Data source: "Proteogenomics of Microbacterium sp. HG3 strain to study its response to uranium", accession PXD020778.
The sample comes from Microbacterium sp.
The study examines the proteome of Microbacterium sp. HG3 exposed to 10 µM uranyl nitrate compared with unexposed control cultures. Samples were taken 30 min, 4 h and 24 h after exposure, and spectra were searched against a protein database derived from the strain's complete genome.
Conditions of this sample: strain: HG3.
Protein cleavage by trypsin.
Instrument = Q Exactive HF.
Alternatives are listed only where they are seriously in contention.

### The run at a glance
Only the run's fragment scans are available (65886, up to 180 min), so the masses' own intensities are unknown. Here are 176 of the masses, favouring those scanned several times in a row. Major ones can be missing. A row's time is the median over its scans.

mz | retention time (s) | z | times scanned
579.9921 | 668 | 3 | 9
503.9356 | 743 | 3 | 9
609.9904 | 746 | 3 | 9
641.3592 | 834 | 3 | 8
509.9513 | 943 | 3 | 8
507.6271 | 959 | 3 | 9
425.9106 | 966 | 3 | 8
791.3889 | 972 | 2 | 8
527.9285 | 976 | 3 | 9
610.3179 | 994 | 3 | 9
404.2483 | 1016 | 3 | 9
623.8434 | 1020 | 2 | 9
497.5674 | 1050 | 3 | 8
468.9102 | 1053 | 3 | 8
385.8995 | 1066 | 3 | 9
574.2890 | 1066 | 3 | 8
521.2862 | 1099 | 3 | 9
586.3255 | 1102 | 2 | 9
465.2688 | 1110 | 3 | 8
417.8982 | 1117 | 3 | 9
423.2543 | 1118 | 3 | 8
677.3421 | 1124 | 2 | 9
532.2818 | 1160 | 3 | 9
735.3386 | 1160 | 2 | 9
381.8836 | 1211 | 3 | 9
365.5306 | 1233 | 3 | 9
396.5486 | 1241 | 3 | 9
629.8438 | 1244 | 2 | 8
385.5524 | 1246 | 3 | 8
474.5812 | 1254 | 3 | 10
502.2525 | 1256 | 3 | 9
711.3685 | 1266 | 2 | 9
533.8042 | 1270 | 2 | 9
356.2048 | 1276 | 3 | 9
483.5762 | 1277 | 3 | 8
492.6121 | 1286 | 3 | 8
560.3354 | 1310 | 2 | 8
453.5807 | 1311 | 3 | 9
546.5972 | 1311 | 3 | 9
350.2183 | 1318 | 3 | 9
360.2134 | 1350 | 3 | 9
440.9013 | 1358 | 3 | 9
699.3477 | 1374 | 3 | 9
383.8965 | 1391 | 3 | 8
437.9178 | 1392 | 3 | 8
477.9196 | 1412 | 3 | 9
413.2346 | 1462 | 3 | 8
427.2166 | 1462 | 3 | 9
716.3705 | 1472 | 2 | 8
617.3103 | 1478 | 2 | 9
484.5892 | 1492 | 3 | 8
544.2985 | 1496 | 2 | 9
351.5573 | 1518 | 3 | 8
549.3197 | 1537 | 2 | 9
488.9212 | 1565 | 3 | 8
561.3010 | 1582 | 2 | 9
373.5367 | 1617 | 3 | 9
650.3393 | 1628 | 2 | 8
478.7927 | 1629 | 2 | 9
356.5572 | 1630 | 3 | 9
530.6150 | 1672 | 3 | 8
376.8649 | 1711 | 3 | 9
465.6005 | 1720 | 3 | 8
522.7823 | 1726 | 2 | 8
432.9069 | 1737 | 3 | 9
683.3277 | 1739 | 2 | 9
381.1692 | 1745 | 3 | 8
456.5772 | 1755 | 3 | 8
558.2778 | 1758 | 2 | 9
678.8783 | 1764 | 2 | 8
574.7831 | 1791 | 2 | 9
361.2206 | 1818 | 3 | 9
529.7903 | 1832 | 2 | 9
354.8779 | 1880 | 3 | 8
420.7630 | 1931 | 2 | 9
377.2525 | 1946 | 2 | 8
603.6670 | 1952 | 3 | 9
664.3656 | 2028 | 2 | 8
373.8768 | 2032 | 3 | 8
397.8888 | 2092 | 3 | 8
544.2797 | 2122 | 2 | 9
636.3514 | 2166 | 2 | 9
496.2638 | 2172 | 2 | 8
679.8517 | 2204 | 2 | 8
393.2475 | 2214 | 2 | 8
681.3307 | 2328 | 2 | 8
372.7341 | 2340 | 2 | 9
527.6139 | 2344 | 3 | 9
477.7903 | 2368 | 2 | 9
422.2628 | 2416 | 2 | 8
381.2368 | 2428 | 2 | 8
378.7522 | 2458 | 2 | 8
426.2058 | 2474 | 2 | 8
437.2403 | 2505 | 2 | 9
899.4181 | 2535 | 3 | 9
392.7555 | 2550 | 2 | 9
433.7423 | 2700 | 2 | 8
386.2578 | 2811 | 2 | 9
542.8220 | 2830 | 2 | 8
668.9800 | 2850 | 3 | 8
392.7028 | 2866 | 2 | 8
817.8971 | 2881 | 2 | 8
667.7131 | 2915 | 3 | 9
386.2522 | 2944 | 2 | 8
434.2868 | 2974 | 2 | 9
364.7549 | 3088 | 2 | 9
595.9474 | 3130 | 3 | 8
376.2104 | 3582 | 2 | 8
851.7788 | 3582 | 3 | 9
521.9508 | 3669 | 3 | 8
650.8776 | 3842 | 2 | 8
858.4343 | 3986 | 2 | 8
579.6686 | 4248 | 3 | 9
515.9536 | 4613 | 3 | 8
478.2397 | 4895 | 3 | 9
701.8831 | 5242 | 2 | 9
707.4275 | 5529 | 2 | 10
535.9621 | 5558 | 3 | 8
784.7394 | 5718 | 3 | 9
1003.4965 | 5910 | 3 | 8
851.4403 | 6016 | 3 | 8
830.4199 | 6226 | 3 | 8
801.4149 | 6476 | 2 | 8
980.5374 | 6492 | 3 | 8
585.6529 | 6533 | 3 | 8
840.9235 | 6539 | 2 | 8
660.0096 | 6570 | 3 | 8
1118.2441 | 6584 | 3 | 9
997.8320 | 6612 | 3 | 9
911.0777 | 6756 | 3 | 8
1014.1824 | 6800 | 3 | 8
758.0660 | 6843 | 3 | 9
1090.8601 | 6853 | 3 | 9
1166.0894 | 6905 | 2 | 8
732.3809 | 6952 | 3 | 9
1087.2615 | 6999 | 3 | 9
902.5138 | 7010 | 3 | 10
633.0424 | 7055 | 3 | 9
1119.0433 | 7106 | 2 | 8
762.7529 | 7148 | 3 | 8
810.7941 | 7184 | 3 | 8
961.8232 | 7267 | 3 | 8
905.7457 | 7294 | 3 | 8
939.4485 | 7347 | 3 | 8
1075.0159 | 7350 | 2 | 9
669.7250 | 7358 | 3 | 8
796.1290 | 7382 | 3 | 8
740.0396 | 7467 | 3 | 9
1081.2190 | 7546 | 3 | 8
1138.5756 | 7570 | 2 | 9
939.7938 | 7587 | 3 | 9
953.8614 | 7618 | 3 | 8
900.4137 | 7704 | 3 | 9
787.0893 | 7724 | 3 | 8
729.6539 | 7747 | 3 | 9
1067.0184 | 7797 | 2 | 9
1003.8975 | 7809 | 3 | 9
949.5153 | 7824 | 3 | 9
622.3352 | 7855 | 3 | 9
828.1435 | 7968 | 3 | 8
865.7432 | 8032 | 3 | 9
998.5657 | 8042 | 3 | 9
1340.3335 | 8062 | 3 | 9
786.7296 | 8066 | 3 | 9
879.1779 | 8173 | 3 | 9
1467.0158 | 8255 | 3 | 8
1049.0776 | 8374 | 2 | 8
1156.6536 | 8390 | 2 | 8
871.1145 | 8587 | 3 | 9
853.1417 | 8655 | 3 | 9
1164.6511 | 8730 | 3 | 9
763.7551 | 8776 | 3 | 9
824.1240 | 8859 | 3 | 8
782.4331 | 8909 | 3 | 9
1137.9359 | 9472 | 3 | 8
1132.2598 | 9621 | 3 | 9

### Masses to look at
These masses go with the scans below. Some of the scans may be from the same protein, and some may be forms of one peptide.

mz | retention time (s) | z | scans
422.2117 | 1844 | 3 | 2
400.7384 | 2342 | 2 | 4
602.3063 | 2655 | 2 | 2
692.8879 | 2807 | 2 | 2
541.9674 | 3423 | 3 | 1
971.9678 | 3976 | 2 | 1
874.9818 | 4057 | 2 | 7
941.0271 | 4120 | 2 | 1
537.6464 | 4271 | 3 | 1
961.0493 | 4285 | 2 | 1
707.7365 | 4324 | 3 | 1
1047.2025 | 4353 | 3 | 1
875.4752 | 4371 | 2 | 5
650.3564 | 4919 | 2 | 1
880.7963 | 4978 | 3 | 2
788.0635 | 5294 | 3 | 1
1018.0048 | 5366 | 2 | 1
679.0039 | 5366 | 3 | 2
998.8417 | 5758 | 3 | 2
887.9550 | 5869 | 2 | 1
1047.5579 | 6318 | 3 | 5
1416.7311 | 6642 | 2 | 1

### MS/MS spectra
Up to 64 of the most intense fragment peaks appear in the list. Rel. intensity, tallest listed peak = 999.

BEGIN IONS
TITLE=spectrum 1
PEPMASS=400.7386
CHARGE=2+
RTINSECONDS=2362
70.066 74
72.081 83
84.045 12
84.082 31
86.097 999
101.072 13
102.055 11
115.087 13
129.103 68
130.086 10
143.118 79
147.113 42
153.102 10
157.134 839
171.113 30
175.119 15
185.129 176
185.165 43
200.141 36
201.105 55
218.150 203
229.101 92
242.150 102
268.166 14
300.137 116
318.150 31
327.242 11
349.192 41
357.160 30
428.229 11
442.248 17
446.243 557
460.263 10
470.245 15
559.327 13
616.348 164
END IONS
Sequence: ALGIPMAK
How sure: confident
Peaks accounted for: [(147.113, "y(1)"), (218.150, "y(2)"), (349.192, "y(3)"), (446.243, "y(4)"), (559.327, "y(5)"), (616.348, "y(6)"), (185.129, "b(2)"), (242.150, "b(3)"), (129.103, "y(1)-H2O"), (130.086, "y(1)-NH3"), (200.141, "y(2)-H2O"), (157.134, "a(2)"), (143.118, "int(LG-CO)"), (171.113, "int(LG)"), (201.105, "int(PM-CO)"), (229.101, "int(PM)"), (268.166, "int(GIP)"), (300.137, "int(PMA)"), (70.066, "P immonium"), (84.082, "K-NH3 immonium"), (86.097, "L/I immonium")]

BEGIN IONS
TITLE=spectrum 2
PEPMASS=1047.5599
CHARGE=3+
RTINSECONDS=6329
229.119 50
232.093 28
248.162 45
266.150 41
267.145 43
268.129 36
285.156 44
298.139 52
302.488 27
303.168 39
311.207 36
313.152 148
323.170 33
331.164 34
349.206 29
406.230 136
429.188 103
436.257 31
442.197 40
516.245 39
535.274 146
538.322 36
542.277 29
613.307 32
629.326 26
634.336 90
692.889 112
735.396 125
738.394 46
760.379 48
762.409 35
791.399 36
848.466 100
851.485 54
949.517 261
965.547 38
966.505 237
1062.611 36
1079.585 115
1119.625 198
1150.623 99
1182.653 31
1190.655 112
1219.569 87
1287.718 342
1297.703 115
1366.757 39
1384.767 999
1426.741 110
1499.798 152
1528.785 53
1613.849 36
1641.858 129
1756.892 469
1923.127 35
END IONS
Sequence: GSSVEFALGFSHPVLIDPPAGITLTVEGTTK
How sure: confident
Peaks accounted for: [(248.162, "y(2)"), (349.206, "y(3)"), (406.230, "y(4)"), (535.274, "y(5)"), (634.336, "y(6)"), (735.396, "y(7)"), (848.466, "y(8)"), (949.517, "y(9)"), (1062.611, "y(10)"), (1119.625, "y(11)"), (1190.655, "y(12)"), (1287.718, "y(13)"), (1384.767, "y(14)"), (692.889, "y(14)++"), (1499.798, "y(15)"), (232.093, "b(3)"), (331.164, "b(4)"), (791.399, "b(8)"), (1219.569, "b(12)"), (1528.785, "b(15)"), (1641.858, "b(16)"), (1756.892, "b(17)"), (1366.757, "y(14)-H2O"), (313.152, "b(4)-H2O"), (442.197, "b(5)-H2O"), (303.168, "a(4)"), (229.119, "int(VE)"), (266.150, "int(PPA)"), (323.170, "int(PPAG)"), (429.188, "int(GFSH)"), (436.257, "int(PPAGI)"), (538.322, "int(PVLID)")]

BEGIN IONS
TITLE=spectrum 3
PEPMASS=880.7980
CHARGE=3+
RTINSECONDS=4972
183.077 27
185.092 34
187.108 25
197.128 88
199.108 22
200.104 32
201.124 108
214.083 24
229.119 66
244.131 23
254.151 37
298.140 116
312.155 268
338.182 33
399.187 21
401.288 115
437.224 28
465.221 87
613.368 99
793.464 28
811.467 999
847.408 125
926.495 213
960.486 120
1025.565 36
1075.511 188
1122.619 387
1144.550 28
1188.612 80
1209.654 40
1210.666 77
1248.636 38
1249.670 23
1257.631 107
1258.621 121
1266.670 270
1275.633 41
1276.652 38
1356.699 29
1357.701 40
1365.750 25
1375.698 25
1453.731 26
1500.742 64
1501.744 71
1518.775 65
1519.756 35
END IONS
Sequence: AQQHPDGLIDLSVGSPVDPTPDIIR
How sure: probable
Peaks accounted for: [(401.288, "y(3)"), (613.368, "y(5)"), (811.467, "y(7)"), (926.495, "y(8)"), (1025.565, "y(9)"), (1122.619, "y(10)"), (1209.654, "y(11)"), (1266.670, "y(12)"), (1365.750, "y(13)"), (200.104, "b(2)"), (465.221, "b(4)"), (847.408, "b(8)"), (960.486, "b(9)"), (1075.511, "b(10)"), (1188.612, "b(11)"), (1275.633, "b(12)"), (793.464, "y(7)-H2O"), (1276.652, "y(24)-NH3++"), (183.077, "b(2)-NH3"), (1257.631, "b(12)-H2O"), (1356.699, "b(13)-H2O"), (1500.742, "b(15)-H2O"), (1501.744, "b(15)-NH3"), (437.224, "a(4)"), (185.092, "int(SP)"), (187.108, "int(SV)"), (197.128, "int(PV)"), (199.108, "int(PT)"), (201.124, "int(LS)"), (229.119, "int(ID)"), (244.131, "int(SVG)"), (312.155, "int(PVD)"), (399.187, "int(SPVD)"), (1357.701, "b(13)-H2O isotope")]

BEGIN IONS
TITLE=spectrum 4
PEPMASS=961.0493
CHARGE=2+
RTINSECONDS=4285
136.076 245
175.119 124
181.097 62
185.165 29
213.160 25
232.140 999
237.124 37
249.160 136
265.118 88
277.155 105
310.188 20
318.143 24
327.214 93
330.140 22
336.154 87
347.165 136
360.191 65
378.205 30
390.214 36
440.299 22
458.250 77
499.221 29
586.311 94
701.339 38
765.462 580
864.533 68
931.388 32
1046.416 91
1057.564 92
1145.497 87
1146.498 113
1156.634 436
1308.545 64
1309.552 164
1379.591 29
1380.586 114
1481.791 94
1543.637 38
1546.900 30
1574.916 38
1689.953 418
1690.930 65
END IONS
Sequence: IGRLPIDVPAGVTVSVDGR
How sure: probable
Peaks accounted for: [(175.119, "y(1)"), (232.140, "y(2)"), (347.165, "y(3)"), (1057.564, "y(11)"), (1156.634, "y(12)"), (1481.791, "y(15)"), (327.214, "b(3)"), (440.299, "b(4)"), (765.462, "b(7)"), (864.533, "b(8)"), (1574.916, "b(16)"), (1689.953, "b(17)"), (330.140, "y(3)-NH3"), (310.188, "b(3)-NH3")]

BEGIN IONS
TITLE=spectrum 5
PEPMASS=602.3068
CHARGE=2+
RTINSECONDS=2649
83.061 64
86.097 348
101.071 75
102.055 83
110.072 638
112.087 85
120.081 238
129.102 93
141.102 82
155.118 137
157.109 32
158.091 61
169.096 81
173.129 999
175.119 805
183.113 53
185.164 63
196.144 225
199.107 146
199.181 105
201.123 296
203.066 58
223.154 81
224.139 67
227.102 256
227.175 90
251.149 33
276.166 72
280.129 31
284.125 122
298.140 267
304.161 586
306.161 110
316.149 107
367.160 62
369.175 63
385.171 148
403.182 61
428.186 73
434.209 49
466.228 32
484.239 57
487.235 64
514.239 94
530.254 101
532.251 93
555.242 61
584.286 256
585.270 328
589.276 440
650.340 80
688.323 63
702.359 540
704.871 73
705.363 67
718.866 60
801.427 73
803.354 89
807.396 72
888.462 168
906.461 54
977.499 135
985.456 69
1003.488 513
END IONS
Sequence: TVDSVLGPEMR
How sure: confident
Peaks accounted for: [(175.119, "y(1)"), (306.161, "y(2)"), (532.251, "y(4)"), (589.276, "y(5)"), (702.359, "y(6)"), (801.427, "y(7)"), (888.462, "y(8)"), (1003.488, "y(9)"), (201.123, "b(2)"), (316.149, "b(3)"), (403.182, "b(4)"), (157.109, "y(1)-H2O"), (158.091, "y(1)-NH3"), (514.239, "y(4)-H2O"), (183.113, "b(2)-H2O"), (298.140, "b(3)-H2O"), (385.171, "b(4)-H2O"), (484.239, "b(5)-H2O"), (173.129, "a(2)"), (199.107, "int(PE-CO)"), (203.066, "int(DS)"), (227.102, "int(PE)"), (284.125, "int(GPE)"), (86.097, "L/I immonium"), (102.055, "E immonium"), (112.087, "R-NH3 immonium")]

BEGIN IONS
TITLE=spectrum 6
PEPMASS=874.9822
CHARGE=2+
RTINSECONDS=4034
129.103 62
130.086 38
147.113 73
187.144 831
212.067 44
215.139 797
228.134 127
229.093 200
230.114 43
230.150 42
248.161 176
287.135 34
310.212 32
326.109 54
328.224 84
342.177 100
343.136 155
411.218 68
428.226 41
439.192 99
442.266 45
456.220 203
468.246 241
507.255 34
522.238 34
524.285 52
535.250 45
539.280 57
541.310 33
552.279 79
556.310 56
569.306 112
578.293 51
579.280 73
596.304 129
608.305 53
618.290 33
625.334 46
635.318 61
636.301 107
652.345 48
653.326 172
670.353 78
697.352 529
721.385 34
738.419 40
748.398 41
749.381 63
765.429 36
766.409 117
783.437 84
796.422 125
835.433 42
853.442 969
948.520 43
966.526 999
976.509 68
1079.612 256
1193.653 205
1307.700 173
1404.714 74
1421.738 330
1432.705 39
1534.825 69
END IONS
Sequence: TLINNNIIGVTQGYTK
How sure: confident
Peaks accounted for: [(147.113, "y(1)"), (248.161, "y(2)"), (468.246, "y(4)"), (596.304, "y(5)"), (697.352, "y(6)"), (796.422, "y(7)"), (853.442, "y(8)"), (966.526, "y(9)"), (1079.612, "y(10)"), (1193.653, "y(11)"), (1307.700, "y(12)"), (1421.738, "y(13)"), (1534.825, "y(14)"), (215.139, "b(2)"), (328.224, "b(3)"), (442.266, "b(4)"), (556.310, "b(5)"), (670.353, "b(6)"), (783.437, "b(7)"), (129.103, "y(1)-H2O"), (130.086, "y(1)-NH3"), (230.150, "y(2)-H2O"), (578.293, "y(5)-H2O"), (579.280, "y(5)-NH3"), (835.433, "y(8)-H2O"), (948.520, "y(9)-H2O"), (1404.714, "y(13)-NH3"), (310.212, "b(3)-H2O"), (539.280, "b(5)-NH3"), (652.345, "b(6)-H2O"), (653.326, "b(6)-NH3"), (765.429, "b(7)-H2O"), (766.409, "b(7)-NH3"), (187.144, "a(2)"), (228.134, "int(IN)"), (229.093, "int(NN)"), (230.114, "int(TQ)"), (287.135, "int(TQG)"), (342.177, "int(INN)"), (343.136, "int(NNN)"), (456.220, "int(INNN)")]

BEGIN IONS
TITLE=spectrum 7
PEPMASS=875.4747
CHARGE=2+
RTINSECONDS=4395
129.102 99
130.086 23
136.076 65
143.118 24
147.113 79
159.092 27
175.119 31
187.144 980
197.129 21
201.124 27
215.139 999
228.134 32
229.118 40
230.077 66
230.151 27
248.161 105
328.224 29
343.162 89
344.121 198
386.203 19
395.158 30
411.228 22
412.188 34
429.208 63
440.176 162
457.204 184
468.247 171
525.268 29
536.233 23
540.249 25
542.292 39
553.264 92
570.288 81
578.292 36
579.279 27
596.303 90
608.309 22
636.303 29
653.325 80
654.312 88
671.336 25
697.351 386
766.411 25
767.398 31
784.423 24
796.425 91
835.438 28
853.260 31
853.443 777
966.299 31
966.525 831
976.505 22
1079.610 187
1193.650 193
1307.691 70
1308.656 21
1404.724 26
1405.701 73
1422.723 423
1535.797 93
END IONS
Against scan 6, the neutral mass is about 0.98 Da heavier. Shared peaks include that scan's y(5), y(6), y(7), y(8), y(9), y(10), y(11) and y(12). Shifted by that mass: that scan's b(6) to 671.336, b(7) to 784.423, y(13) to 1422.723, y(14) to 1535.797.
Sequence: TLIN[Deamidated]NNIIGVTQGYTK
How sure: probable
Peaks accounted for: [(147.113, "y(1)"), (248.161, "y(2)"), (411.228, "y(3)"), (468.247, "y(4)"), (596.303, "y(5)"), (697.351, "y(6)"), (796.425, "y(7)"), (853.443, "y(8)"), (966.525, "y(9)"), (1079.610, "y(10)"), (1193.650, "y(11)"), (1307.691, "y(12)"), (1422.723, "y(13)"), (1535.797, "y(14)"), (215.139, "b(2)"), (328.224, "b(3)"), (671.336, "b(6)"), (784.423, "b(7)"), (129.102, "y(1)-H2O"), (130.086, "y(1)-NH3"), (230.151, "y(2)-H2O"), (578.292, "y(5)-H2O"), (579.279, "y(5)-NH3"), (835.438, "y(8)-H2O"), (1404.724, "y(13)-H2O"), (1405.701, "y(13)-NH3"), (197.129, "b(2)-H2O"), (653.325, "b(6)-H2O"), (654.312, "b(6)-NH3"), (766.411, "b(7)-H2O"), (767.398, "b(7)-NH3"), (187.144, "a(2)"), (201.124, "int(VT)"), (228.134, "int(NI)"), (229.118, "int(IN[Deamidated])"), (230.077, "int(N[Deamidated]N)"), (343.162, "int(IN[Deamidated]N)"), (344.121, "int(N[Deamidated]NN)"), (386.203, "int(GVTQ)"), (457.204, "int(IN[Deamidated]NN)"), (136.076, "Y immonium")]

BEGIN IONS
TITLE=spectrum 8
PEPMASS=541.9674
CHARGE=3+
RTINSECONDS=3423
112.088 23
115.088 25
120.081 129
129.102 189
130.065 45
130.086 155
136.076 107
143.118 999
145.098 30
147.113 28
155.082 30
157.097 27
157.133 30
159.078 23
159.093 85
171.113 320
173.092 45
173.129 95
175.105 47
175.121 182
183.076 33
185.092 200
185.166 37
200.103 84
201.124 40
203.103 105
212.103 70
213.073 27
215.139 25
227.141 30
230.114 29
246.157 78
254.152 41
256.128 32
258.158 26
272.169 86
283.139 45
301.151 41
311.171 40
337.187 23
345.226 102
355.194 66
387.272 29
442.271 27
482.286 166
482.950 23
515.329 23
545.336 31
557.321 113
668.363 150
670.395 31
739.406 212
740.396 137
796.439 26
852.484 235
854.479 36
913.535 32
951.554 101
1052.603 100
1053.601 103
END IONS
Sequence: GITTAQTVLAWHVAR
How sure: probable
Peaks accounted for: [(175.121, "y(1)"), (246.157, "y(2)"), (345.226, "y(3)"), (482.286, "y(4)"), (668.363, "y(5)"), (739.406, "y(6)"), (852.484, "y(7)"), (951.554, "y(8)"), (1052.603, "y(9)"), (171.113, "b(2)"), (254.152, "b(3)-H2O"), (355.194, "b(4)-H2O"), (143.118, "a(2)"), (145.098, "int(TA-CO)"), (155.082, "int(TA-H2O)"), (173.092, "int(TA)"), (173.129, "int(TV-CO)"), (185.092, "int(TT-H2O)"), (200.103, "int(AQ)"), (201.124, "int(TV)"), (203.103, "int(TT)"), (212.103, "int(QT-H2O)"), (215.139, "int(IT)"), (230.114, "int(QT)"), (283.139, "int(TAQ-H2O)"), (301.151, "int(TAQ)"), (112.088, "R-NH3 immonium"), (159.093, "W immonium"), (1053.601, "y(9) isotope")]

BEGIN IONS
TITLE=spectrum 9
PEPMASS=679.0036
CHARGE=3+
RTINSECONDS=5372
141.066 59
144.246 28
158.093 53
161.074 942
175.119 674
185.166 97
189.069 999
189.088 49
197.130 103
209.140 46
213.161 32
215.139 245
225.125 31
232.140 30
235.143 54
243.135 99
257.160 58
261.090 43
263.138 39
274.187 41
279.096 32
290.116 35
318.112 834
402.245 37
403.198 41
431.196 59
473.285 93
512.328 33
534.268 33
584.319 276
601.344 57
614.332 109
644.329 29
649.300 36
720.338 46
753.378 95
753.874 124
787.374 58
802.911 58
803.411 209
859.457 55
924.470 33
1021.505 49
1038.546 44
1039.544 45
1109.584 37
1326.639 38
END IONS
Sequence: GMEIVYDTASLRDYFVR
How sure: confident
Peaks accounted for: [(175.119, "y(1)"), (274.187, "y(2)"), (584.319, "y(4)"), (614.332, "y(10)++"), (753.378, "y(12)++"), (802.911, "y(13)++"), (859.457, "y(14)++"), (189.069, "b(2)"), (318.112, "b(3)"), (431.196, "b(4)"), (158.093, "y(1)-NH3"), (257.160, "y(2)-NH3"), (1038.546, "y(8)-NH3"), (1109.584, "y(9)-NH3"), (161.074, "a(2)"), (290.116, "a(3)"), (403.198, "a(4)"), (185.166, "int(IV-CO)"), (213.161, "int(IV)"), (215.139, "int(EI-CO)"), (225.125, "int(EI-H2O)"), (235.143, "int(VY-CO)"), (243.135, "int(EI)"), (261.090, "int(ME)"), (263.138, "int(VY)"), (279.096, "int(YD)"), (753.874, "y(12)++ isotope"), (1039.544, "y(8)-NH3 isotope")]

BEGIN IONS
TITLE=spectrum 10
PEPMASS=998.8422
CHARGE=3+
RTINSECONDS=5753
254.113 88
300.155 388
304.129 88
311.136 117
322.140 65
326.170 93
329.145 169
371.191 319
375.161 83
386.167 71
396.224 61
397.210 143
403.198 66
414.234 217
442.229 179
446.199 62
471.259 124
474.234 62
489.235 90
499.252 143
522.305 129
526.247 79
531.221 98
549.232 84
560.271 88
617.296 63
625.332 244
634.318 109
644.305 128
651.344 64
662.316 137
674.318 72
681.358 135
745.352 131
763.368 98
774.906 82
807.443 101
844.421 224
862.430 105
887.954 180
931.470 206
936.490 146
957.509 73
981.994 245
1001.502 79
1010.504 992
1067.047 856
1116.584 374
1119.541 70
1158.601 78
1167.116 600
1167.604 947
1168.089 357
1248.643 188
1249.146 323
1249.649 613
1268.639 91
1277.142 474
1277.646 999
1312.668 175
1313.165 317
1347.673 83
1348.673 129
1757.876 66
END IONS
Sequence: GIEAAGYTVLGTSPEAIDLAEERELFSR
How sure: confident
Peaks accounted for: [(522.305, "y(4)"), (651.344, "y(5)"), (807.443, "y(6)"), (936.490, "y(7)"), (1249.649, "y(10)"), (625.332, "y(10)++"), (774.906, "y(13)++"), (887.954, "y(15)++"), (931.470, "y(16)++"), (981.994, "y(17)++"), (1010.504, "y(18)++"), (1067.047, "y(19)++"), (1116.584, "y(20)++"), (1167.116, "y(21)++"), (1248.643, "y(22)++"), (1277.142, "y(23)++"), (1312.668, "y(24)++"), (300.155, "b(3)"), (371.191, "b(4)"), (442.229, "b(5)"), (499.252, "b(6)"), (662.316, "b(7)"), (763.368, "b(8)"), (862.430, "b(9)"), (634.318, "y(5)-NH3"), (1119.541, "y(9)-NH3"), (560.271, "y(9)-NH3++"), (1347.673, "y(11)-NH3"), (1757.876, "y(15)-NH3"), (1001.502, "y(18)-H2O++"), (1158.601, "y(21)-NH3++"), (1268.639, "y(23)-NH3++"), (644.305, "b(7)-H2O"), (745.352, "b(8)-H2O"), (844.421, "b(9)-H2O"), (957.509, "b(10)-H2O"), (414.234, "a(5)"), (471.259, "a(6)"), (304.129, "int(GYT-H2O)"), (322.140, "int(GYT)"), (329.145, "int(EAAG)"), (1249.146, "y(22)++ isotope"), (1277.646, "y(23)++ isotope"), (1313.165, "y(24)++ isotope"), (1348.673, "y(11)-NH3 isotope")]

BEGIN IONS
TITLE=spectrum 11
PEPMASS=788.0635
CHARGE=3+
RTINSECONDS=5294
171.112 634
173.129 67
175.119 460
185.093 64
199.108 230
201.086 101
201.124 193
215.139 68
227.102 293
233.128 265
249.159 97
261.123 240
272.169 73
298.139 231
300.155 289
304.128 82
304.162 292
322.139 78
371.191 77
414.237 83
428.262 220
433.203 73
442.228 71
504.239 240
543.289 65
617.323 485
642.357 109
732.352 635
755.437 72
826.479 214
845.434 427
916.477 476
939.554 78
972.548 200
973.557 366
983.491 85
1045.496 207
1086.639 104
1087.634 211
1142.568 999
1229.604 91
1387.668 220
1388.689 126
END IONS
Relative to scan 10, the neutral mass is about 632.34 Da lighter. Shared peaks include scan 10's b(3), b(4) and b(5). Shifted by that mass: scan 10's y(7) to 304.162 (y(2) here), y(10) to 617.323 (y(5) here).
Sequence: GIEAAGYTVLGTSPEAIDLAEER
How sure: confident
Peaks accounted for: [(175.119, "y(1)"), (304.162, "y(2)"), (433.203, "y(3)"), (504.239, "y(4)"), (617.323, "y(5)"), (732.352, "y(6)"), (845.434, "y(7)"), (916.477, "y(8)"), (1142.568, "y(10)"), (1229.604, "y(11)"), (1387.668, "y(13)"), (171.112, "b(2)"), (300.155, "b(3)"), (371.191, "b(4)"), (442.228, "b(5)"), (414.237, "a(5)"), (173.129, "int(TV-CO)"), (185.093, "int(SP)"), (199.108, "int(PE-CO)"), (201.086, "int(EA)"), (201.124, "int(TV)"), (227.102, "int(PE)"), (298.139, "int(PEA)"), (304.128, "int(GYT-H2O)"), (322.139, "int(GYT)")]

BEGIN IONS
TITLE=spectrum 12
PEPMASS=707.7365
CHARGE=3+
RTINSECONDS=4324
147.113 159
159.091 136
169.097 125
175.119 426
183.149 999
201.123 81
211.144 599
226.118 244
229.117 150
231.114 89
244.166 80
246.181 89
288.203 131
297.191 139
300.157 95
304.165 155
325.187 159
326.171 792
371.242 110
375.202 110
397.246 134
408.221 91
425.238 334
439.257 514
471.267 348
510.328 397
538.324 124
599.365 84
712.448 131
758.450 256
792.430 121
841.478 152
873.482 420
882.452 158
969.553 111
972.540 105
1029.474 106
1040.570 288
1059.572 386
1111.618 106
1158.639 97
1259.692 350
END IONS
Sequence: LPIDVPAGVTVSVDGREVAVK
How sure: confident
Peaks accounted for: [(147.113, "y(1)"), (246.181, "y(2)"), (758.450, "y(7)"), (873.482, "y(8)"), (972.540, "y(9)"), (1059.572, "y(10)"), (1158.639, "y(11)"), (1259.692, "y(12)"), (792.430, "y(16)++"), (211.144, "b(2)"), (439.257, "b(4)"), (538.324, "b(5)"), (183.149, "a(2)"), (510.328, "a(5)"), (169.097, "int(PA)"), (201.123, "int(VT)"), (226.118, "int(PAG)"), (229.117, "int(ID)"), (300.157, "int(EVA)"), (325.187, "int(VPAG)"), (326.171, "int(PID)"), (425.238, "int(PIDV)")]

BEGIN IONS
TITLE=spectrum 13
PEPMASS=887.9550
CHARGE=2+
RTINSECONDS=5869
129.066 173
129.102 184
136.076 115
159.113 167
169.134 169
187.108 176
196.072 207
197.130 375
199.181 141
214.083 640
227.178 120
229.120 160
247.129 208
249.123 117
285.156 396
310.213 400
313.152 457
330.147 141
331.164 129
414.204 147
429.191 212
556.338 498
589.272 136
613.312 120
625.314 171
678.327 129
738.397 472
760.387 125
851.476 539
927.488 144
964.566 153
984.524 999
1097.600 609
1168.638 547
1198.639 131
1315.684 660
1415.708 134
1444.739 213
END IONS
Sequence: GSSVEFALGFSHPVLID
How sure: confident
Peaks accounted for: [(247.129, "y(2)"), (556.338, "y(5)"), (927.488, "y(8)"), (984.524, "y(9)"), (1097.600, "y(10)"), (1168.638, "y(11)"), (1315.684, "y(12)"), (1444.739, "y(13)"), (331.164, "b(4)"), (1415.708, "b(14)"), (229.120, "y(2)-H2O"), (214.083, "b(3)-H2O"), (313.152, "b(4)-H2O"), (589.272, "b(6)-H2O"), (159.113, "int(SV-CO)"), (169.134, "int(PV-CO)"), (187.108, "int(SV)"), (197.130, "int(PV)"), (310.213, "int(PVL)"), (429.191, "int(GFSH)")]

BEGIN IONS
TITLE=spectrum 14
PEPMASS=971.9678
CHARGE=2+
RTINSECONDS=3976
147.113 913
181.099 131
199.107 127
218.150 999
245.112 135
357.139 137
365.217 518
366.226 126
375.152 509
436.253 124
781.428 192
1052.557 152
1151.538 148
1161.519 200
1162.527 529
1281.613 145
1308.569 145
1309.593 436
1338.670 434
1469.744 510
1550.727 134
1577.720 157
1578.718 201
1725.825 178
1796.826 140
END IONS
Sequence: unassigned

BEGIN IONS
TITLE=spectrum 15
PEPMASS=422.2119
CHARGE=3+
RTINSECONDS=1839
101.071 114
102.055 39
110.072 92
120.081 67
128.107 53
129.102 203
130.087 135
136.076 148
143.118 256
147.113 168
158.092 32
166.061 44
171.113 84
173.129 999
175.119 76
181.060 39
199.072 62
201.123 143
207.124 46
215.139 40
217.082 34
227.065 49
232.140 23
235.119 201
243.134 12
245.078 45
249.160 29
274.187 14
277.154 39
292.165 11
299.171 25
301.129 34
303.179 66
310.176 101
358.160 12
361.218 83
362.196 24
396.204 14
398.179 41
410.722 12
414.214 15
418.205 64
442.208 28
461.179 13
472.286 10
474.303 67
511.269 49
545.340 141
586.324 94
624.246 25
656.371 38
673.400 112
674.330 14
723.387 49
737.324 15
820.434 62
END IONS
Sequence: SLEDPHYLYK
How sure: confident
Peaks accounted for: [(147.113, "y(1)"), (310.176, "y(2)"), (586.324, "y(4)"), (723.387, "y(5)"), (362.196, "y(5)++"), (820.434, "y(6)"), (410.722, "y(6)++"), (201.123, "b(2)"), (129.102, "y(1)-H2O"), (130.087, "y(1)-NH3"), (292.165, "y(2)-H2O"), (173.129, "a(2)"), (207.124, "int(PH-CO)"), (215.139, "int(LE-CO)"), (217.082, "int(ED-CO)"), (227.065, "int(ED-H2O)"), (235.119, "int(PH)"), (243.134, "int(LE)"), (245.078, "int(ED)"), (249.160, "int(YL-CO)"), (277.154, "int(YL)"), (301.129, "int(HY)"), (358.160, "int(LED)"), (398.179, "int(PHY)"), (414.214, "int(HYL)"), (511.269, "int(PHYL)"), (674.330, "int(PHYLY)"), (102.055, "E immonium"), (110.072, "H immonium"), (136.076, "Y immonium")]

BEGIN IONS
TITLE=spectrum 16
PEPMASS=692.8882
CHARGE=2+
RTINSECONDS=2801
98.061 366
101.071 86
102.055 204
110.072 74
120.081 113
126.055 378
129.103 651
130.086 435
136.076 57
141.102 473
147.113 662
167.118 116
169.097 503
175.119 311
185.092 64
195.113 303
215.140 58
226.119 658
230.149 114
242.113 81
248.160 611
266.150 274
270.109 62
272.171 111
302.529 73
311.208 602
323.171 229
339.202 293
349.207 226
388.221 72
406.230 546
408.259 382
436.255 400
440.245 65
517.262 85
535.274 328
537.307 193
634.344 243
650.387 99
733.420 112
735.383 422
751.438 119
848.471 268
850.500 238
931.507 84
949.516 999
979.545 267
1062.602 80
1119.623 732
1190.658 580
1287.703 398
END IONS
Against scan 2, the neutral mass is about 1755.90 Da lighter. Shared peaks include that scan's y(6), y(7), y(8), y(9), y(10), y(11), y(12) and y(13).
Sequence: PPAGITLTVEGTTK
How sure: confident
Peaks accounted for: [(147.113, "y(1)"), (248.160, "y(2)"), (349.207, "y(3)"), (406.230, "y(4)"), (535.274, "y(5)"), (634.344, "y(6)"), (735.383, "y(7)"), (848.471, "y(8)"), (949.516, "y(9)"), (1062.602, "y(10)"), (1119.623, "y(11)"), (1190.658, "y(12)"), (1287.703, "y(13)"), (195.113, "b(2)"), (266.150, "b(3)"), (323.171, "b(4)"), (436.255, "b(5)"), (537.307, "b(6)"), (650.387, "b(7)"), (751.438, "b(8)"), (850.500, "b(9)"), (979.545, "b(10)"), (129.103, "y(1)-H2O"), (130.086, "y(1)-NH3"), (230.149, "y(2)-H2O"), (388.221, "y(4)-H2O"), (517.262, "y(5)-H2O"), (931.507, "y(9)-H2O"), (733.420, "b(8)-H2O"), (167.118, "a(2)"), (408.259, "a(5)"), (141.102, "int(PA-CO)"), (169.097, "int(PA)"), (215.140, "int(IT)"), (226.119, "int(PAG)"), (339.202, "int(PAGI)"), (102.055, "E immonium")]

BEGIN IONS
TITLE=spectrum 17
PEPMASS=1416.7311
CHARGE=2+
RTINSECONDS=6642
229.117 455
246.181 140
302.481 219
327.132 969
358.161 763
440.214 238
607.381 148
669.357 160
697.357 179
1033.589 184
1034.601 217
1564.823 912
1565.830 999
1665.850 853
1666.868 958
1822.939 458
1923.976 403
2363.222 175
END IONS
Sequence: LDEIPNDITGVTPASFEPTLDYVVVK
How sure: probable
Peaks accounted for: [(246.181, "y(2)"), (607.381, "y(5)"), (1033.589, "y(9)"), (1564.823, "y(14)"), (1665.850, "y(15)"), (229.117, "b(2)"), (358.161, "b(3)"), (327.132, "int(PND)"), (440.214, "int(IPND)"), (1034.601, "y(9) isotope"), (1565.830, "y(14) isotope")]

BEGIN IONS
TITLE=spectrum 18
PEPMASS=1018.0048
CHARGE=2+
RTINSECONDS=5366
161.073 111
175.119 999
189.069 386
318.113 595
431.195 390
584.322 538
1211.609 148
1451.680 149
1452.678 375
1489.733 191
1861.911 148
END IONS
Same neutral mass as scan 9, in a different charge state and at about the same time. Shared peaks include that scan's b(2), b(3), b(4), y(1) and y(4).
Sequence: GMEIVYDTASLRDYFVR
How sure: probable
Peaks accounted for: [(175.119, "y(1)"), (584.322, "y(4)"), (189.069, "b(2)"), (318.113, "b(3)"), (431.195, "b(4)"), (1451.680, "b(13)"), (161.073, "a(2)")]

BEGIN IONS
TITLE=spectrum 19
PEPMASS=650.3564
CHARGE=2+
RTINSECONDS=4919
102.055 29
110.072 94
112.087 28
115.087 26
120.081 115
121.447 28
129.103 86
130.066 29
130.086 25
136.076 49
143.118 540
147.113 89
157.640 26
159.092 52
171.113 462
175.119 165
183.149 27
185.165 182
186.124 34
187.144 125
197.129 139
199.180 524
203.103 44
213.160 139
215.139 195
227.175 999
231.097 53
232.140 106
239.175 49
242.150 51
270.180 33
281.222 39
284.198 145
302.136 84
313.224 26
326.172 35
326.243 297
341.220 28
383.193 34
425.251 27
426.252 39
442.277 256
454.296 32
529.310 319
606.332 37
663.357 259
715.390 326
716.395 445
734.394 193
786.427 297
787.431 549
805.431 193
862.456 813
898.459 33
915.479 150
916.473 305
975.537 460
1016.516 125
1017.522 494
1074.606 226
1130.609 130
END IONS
Sequence: GILTEAWSPLGR
How sure: confident
Peaks accounted for: [(175.119, "y(1)"), (232.140, "y(2)"), (442.277, "y(4)"), (529.310, "y(5)"), (715.390, "y(6)"), (786.427, "y(7)"), (1016.516, "y(9)"), (171.113, "b(2)"), (284.198, "b(3)"), (425.251, "y(4)-NH3"), (143.118, "a(2)"), (302.136, "int(TEA)"), (102.055, "E immonium"), (112.087, "R-NH3 immonium"), (159.092, "W immonium")]

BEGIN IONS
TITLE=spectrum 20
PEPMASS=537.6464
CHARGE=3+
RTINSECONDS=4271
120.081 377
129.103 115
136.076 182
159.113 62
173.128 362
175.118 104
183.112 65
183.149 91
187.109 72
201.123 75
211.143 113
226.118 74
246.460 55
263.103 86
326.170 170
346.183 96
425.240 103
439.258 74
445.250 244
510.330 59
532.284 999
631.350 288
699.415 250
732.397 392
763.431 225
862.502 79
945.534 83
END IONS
Sequence: LPIDIPAGVTVSVNGR as its M+3 isotope
How sure: confident
Peaks accounted for: [(175.118, "y(1)"), (346.183, "y(3)"), (445.250, "y(4)"), (532.284, "y(5)"), (631.350, "y(6)"), (732.397, "y(7)"), (211.143, "b(2)"), (439.258, "b(4)"), (183.149, "a(2)"), (159.113, "int(VS-CO)"), (173.128, "int(VT-CO)"), (183.112, "int(VT-H2O)"), (187.109, "int(VS)"), (201.123, "int(VT)"), (226.118, "int(PAG)"), (326.170, "int(PID)")]

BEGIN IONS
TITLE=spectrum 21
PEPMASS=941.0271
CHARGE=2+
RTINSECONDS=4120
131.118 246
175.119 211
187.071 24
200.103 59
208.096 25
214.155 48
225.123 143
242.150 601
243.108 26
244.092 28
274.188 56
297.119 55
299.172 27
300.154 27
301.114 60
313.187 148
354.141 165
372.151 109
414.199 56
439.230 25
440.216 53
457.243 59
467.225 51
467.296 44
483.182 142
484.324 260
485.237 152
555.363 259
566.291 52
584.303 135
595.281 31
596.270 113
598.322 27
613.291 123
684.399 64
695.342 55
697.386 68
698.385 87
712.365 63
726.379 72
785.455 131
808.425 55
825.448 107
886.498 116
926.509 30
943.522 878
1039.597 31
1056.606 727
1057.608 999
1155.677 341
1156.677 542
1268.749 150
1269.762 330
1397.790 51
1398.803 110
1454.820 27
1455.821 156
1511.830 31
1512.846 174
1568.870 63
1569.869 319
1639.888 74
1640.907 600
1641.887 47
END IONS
Sequence: LQAGGGELVIGTTEAPIVR
How sure: confident
Peaks accounted for: [(175.119, "y(1)"), (274.188, "y(2)"), (484.324, "y(4)"), (555.363, "y(5)"), (684.399, "y(6)"), (785.455, "y(7)"), (886.498, "y(8)"), (943.522, "y(9)"), (1056.606, "y(10)"), (1155.677, "y(11)"), (1268.749, "y(12)"), (1397.790, "y(13)"), (1454.820, "y(14)"), (1511.830, "y(15)"), (1568.870, "y(16)"), (1639.888, "y(17)"), (242.150, "b(2)"), (313.187, "b(3)"), (613.291, "b(7)"), (726.379, "b(8)"), (825.448, "b(9)"), (467.296, "y(4)-NH3"), (225.123, "b(2)-NH3"), (467.225, "b(6)-NH3"), (595.281, "b(7)-H2O"), (596.270, "b(7)-NH3"), (808.425, "b(9)-NH3"), (214.155, "a(2)"), (698.385, "a(8)"), (187.071, "int(GE)"), (200.103, "int(QA)"), (243.108, "int(AGGG)"), (244.092, "int(GGE)"), (300.154, "int(GEL)"), (301.114, "int(GGGE)")]

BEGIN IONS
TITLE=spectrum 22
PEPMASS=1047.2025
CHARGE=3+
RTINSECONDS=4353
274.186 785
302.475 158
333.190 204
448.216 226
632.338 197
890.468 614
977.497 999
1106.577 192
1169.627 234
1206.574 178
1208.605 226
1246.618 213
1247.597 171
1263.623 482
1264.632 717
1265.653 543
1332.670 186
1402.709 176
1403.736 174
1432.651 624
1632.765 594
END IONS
Sequence: no reliable match

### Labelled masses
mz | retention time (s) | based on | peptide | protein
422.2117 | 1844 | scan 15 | SLEDPHYLYK | -
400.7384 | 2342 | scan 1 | ALGIPMAK | carB
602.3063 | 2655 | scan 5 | TVDSVLGPEMR | carB
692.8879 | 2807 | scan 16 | PPAGITLTVEGTTK | rplF
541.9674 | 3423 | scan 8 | GITTAQTVLAWHVAR | Aldo/keto reductase (A0AAJ5VE29)
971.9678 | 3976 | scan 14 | unlabelled | -
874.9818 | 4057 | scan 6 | TLINNNIIGVTQGYTK | rplF
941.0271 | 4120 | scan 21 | LQAGGGELVIGTTEAPIVR | -
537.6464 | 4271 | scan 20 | LPIDIPAGVTVSVNGR as its M+3 isotope | a variant or close relative of rplF
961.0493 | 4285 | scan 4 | IGRLPIDVPAGVTVSVDGR | rplF
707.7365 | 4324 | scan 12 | LPIDVPAGVTVSVDGREVAVK | rplF
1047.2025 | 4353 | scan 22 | unlabelled | -
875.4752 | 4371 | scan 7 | TLIN[Deamidated]NNIIGVTQGYTK | rplF
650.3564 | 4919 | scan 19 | GILTEAWSPLGR | Aldo/keto reductase (A0AAJ5VE29)
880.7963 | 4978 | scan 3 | AQQHPDGLIDLSVGSPVDPTPDIIR | -
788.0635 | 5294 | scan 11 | GIEAAGYTVLGTSPEAIDLAEER | carB
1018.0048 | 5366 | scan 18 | GMEIVYDTASLRDYFVR | carB
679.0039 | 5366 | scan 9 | GMEIVYDTASLRDYFVR | carB
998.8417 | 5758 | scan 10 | GIEAAGYTVLGTSPEAIDLAEERELFSR | carB
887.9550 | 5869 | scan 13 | GSSVEFALGFSHPVLID | rplF
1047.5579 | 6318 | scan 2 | GSSVEFALGFSHPVLIDPPAGITLTVEGTTK | rplF
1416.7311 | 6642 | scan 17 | LDEIPNDITGVTPASFEPTLDYVVVK | carB

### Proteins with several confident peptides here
- Scans 1, 5, 9, 10, 11, 17 and 18: 6 peptides of Carbamoyl phosphate synthase large chain (carB, A0AAJ5VEA5, Microbacterium maritypicum). These scans cover residues 332-357, 650-677, 721-737, 856-863 and 916-926 of its 1095 residues.
- Scans 2, 4, 6, 7, 12, 13, 16 and 20: 7 peptides of Large ribosomal subunit protein uL6 (rplF, A0AAJ5V9Y4, Microbacterium maritypicum) or of its close relatives.
- Scans 8 and 19: 2 peptides of Aldo/keto reductase (PWF71_07550, A0AAJ5VE29, Microbacterium maritypicum). These scans cover residues 185-196 and 214-228 of its 282 residues.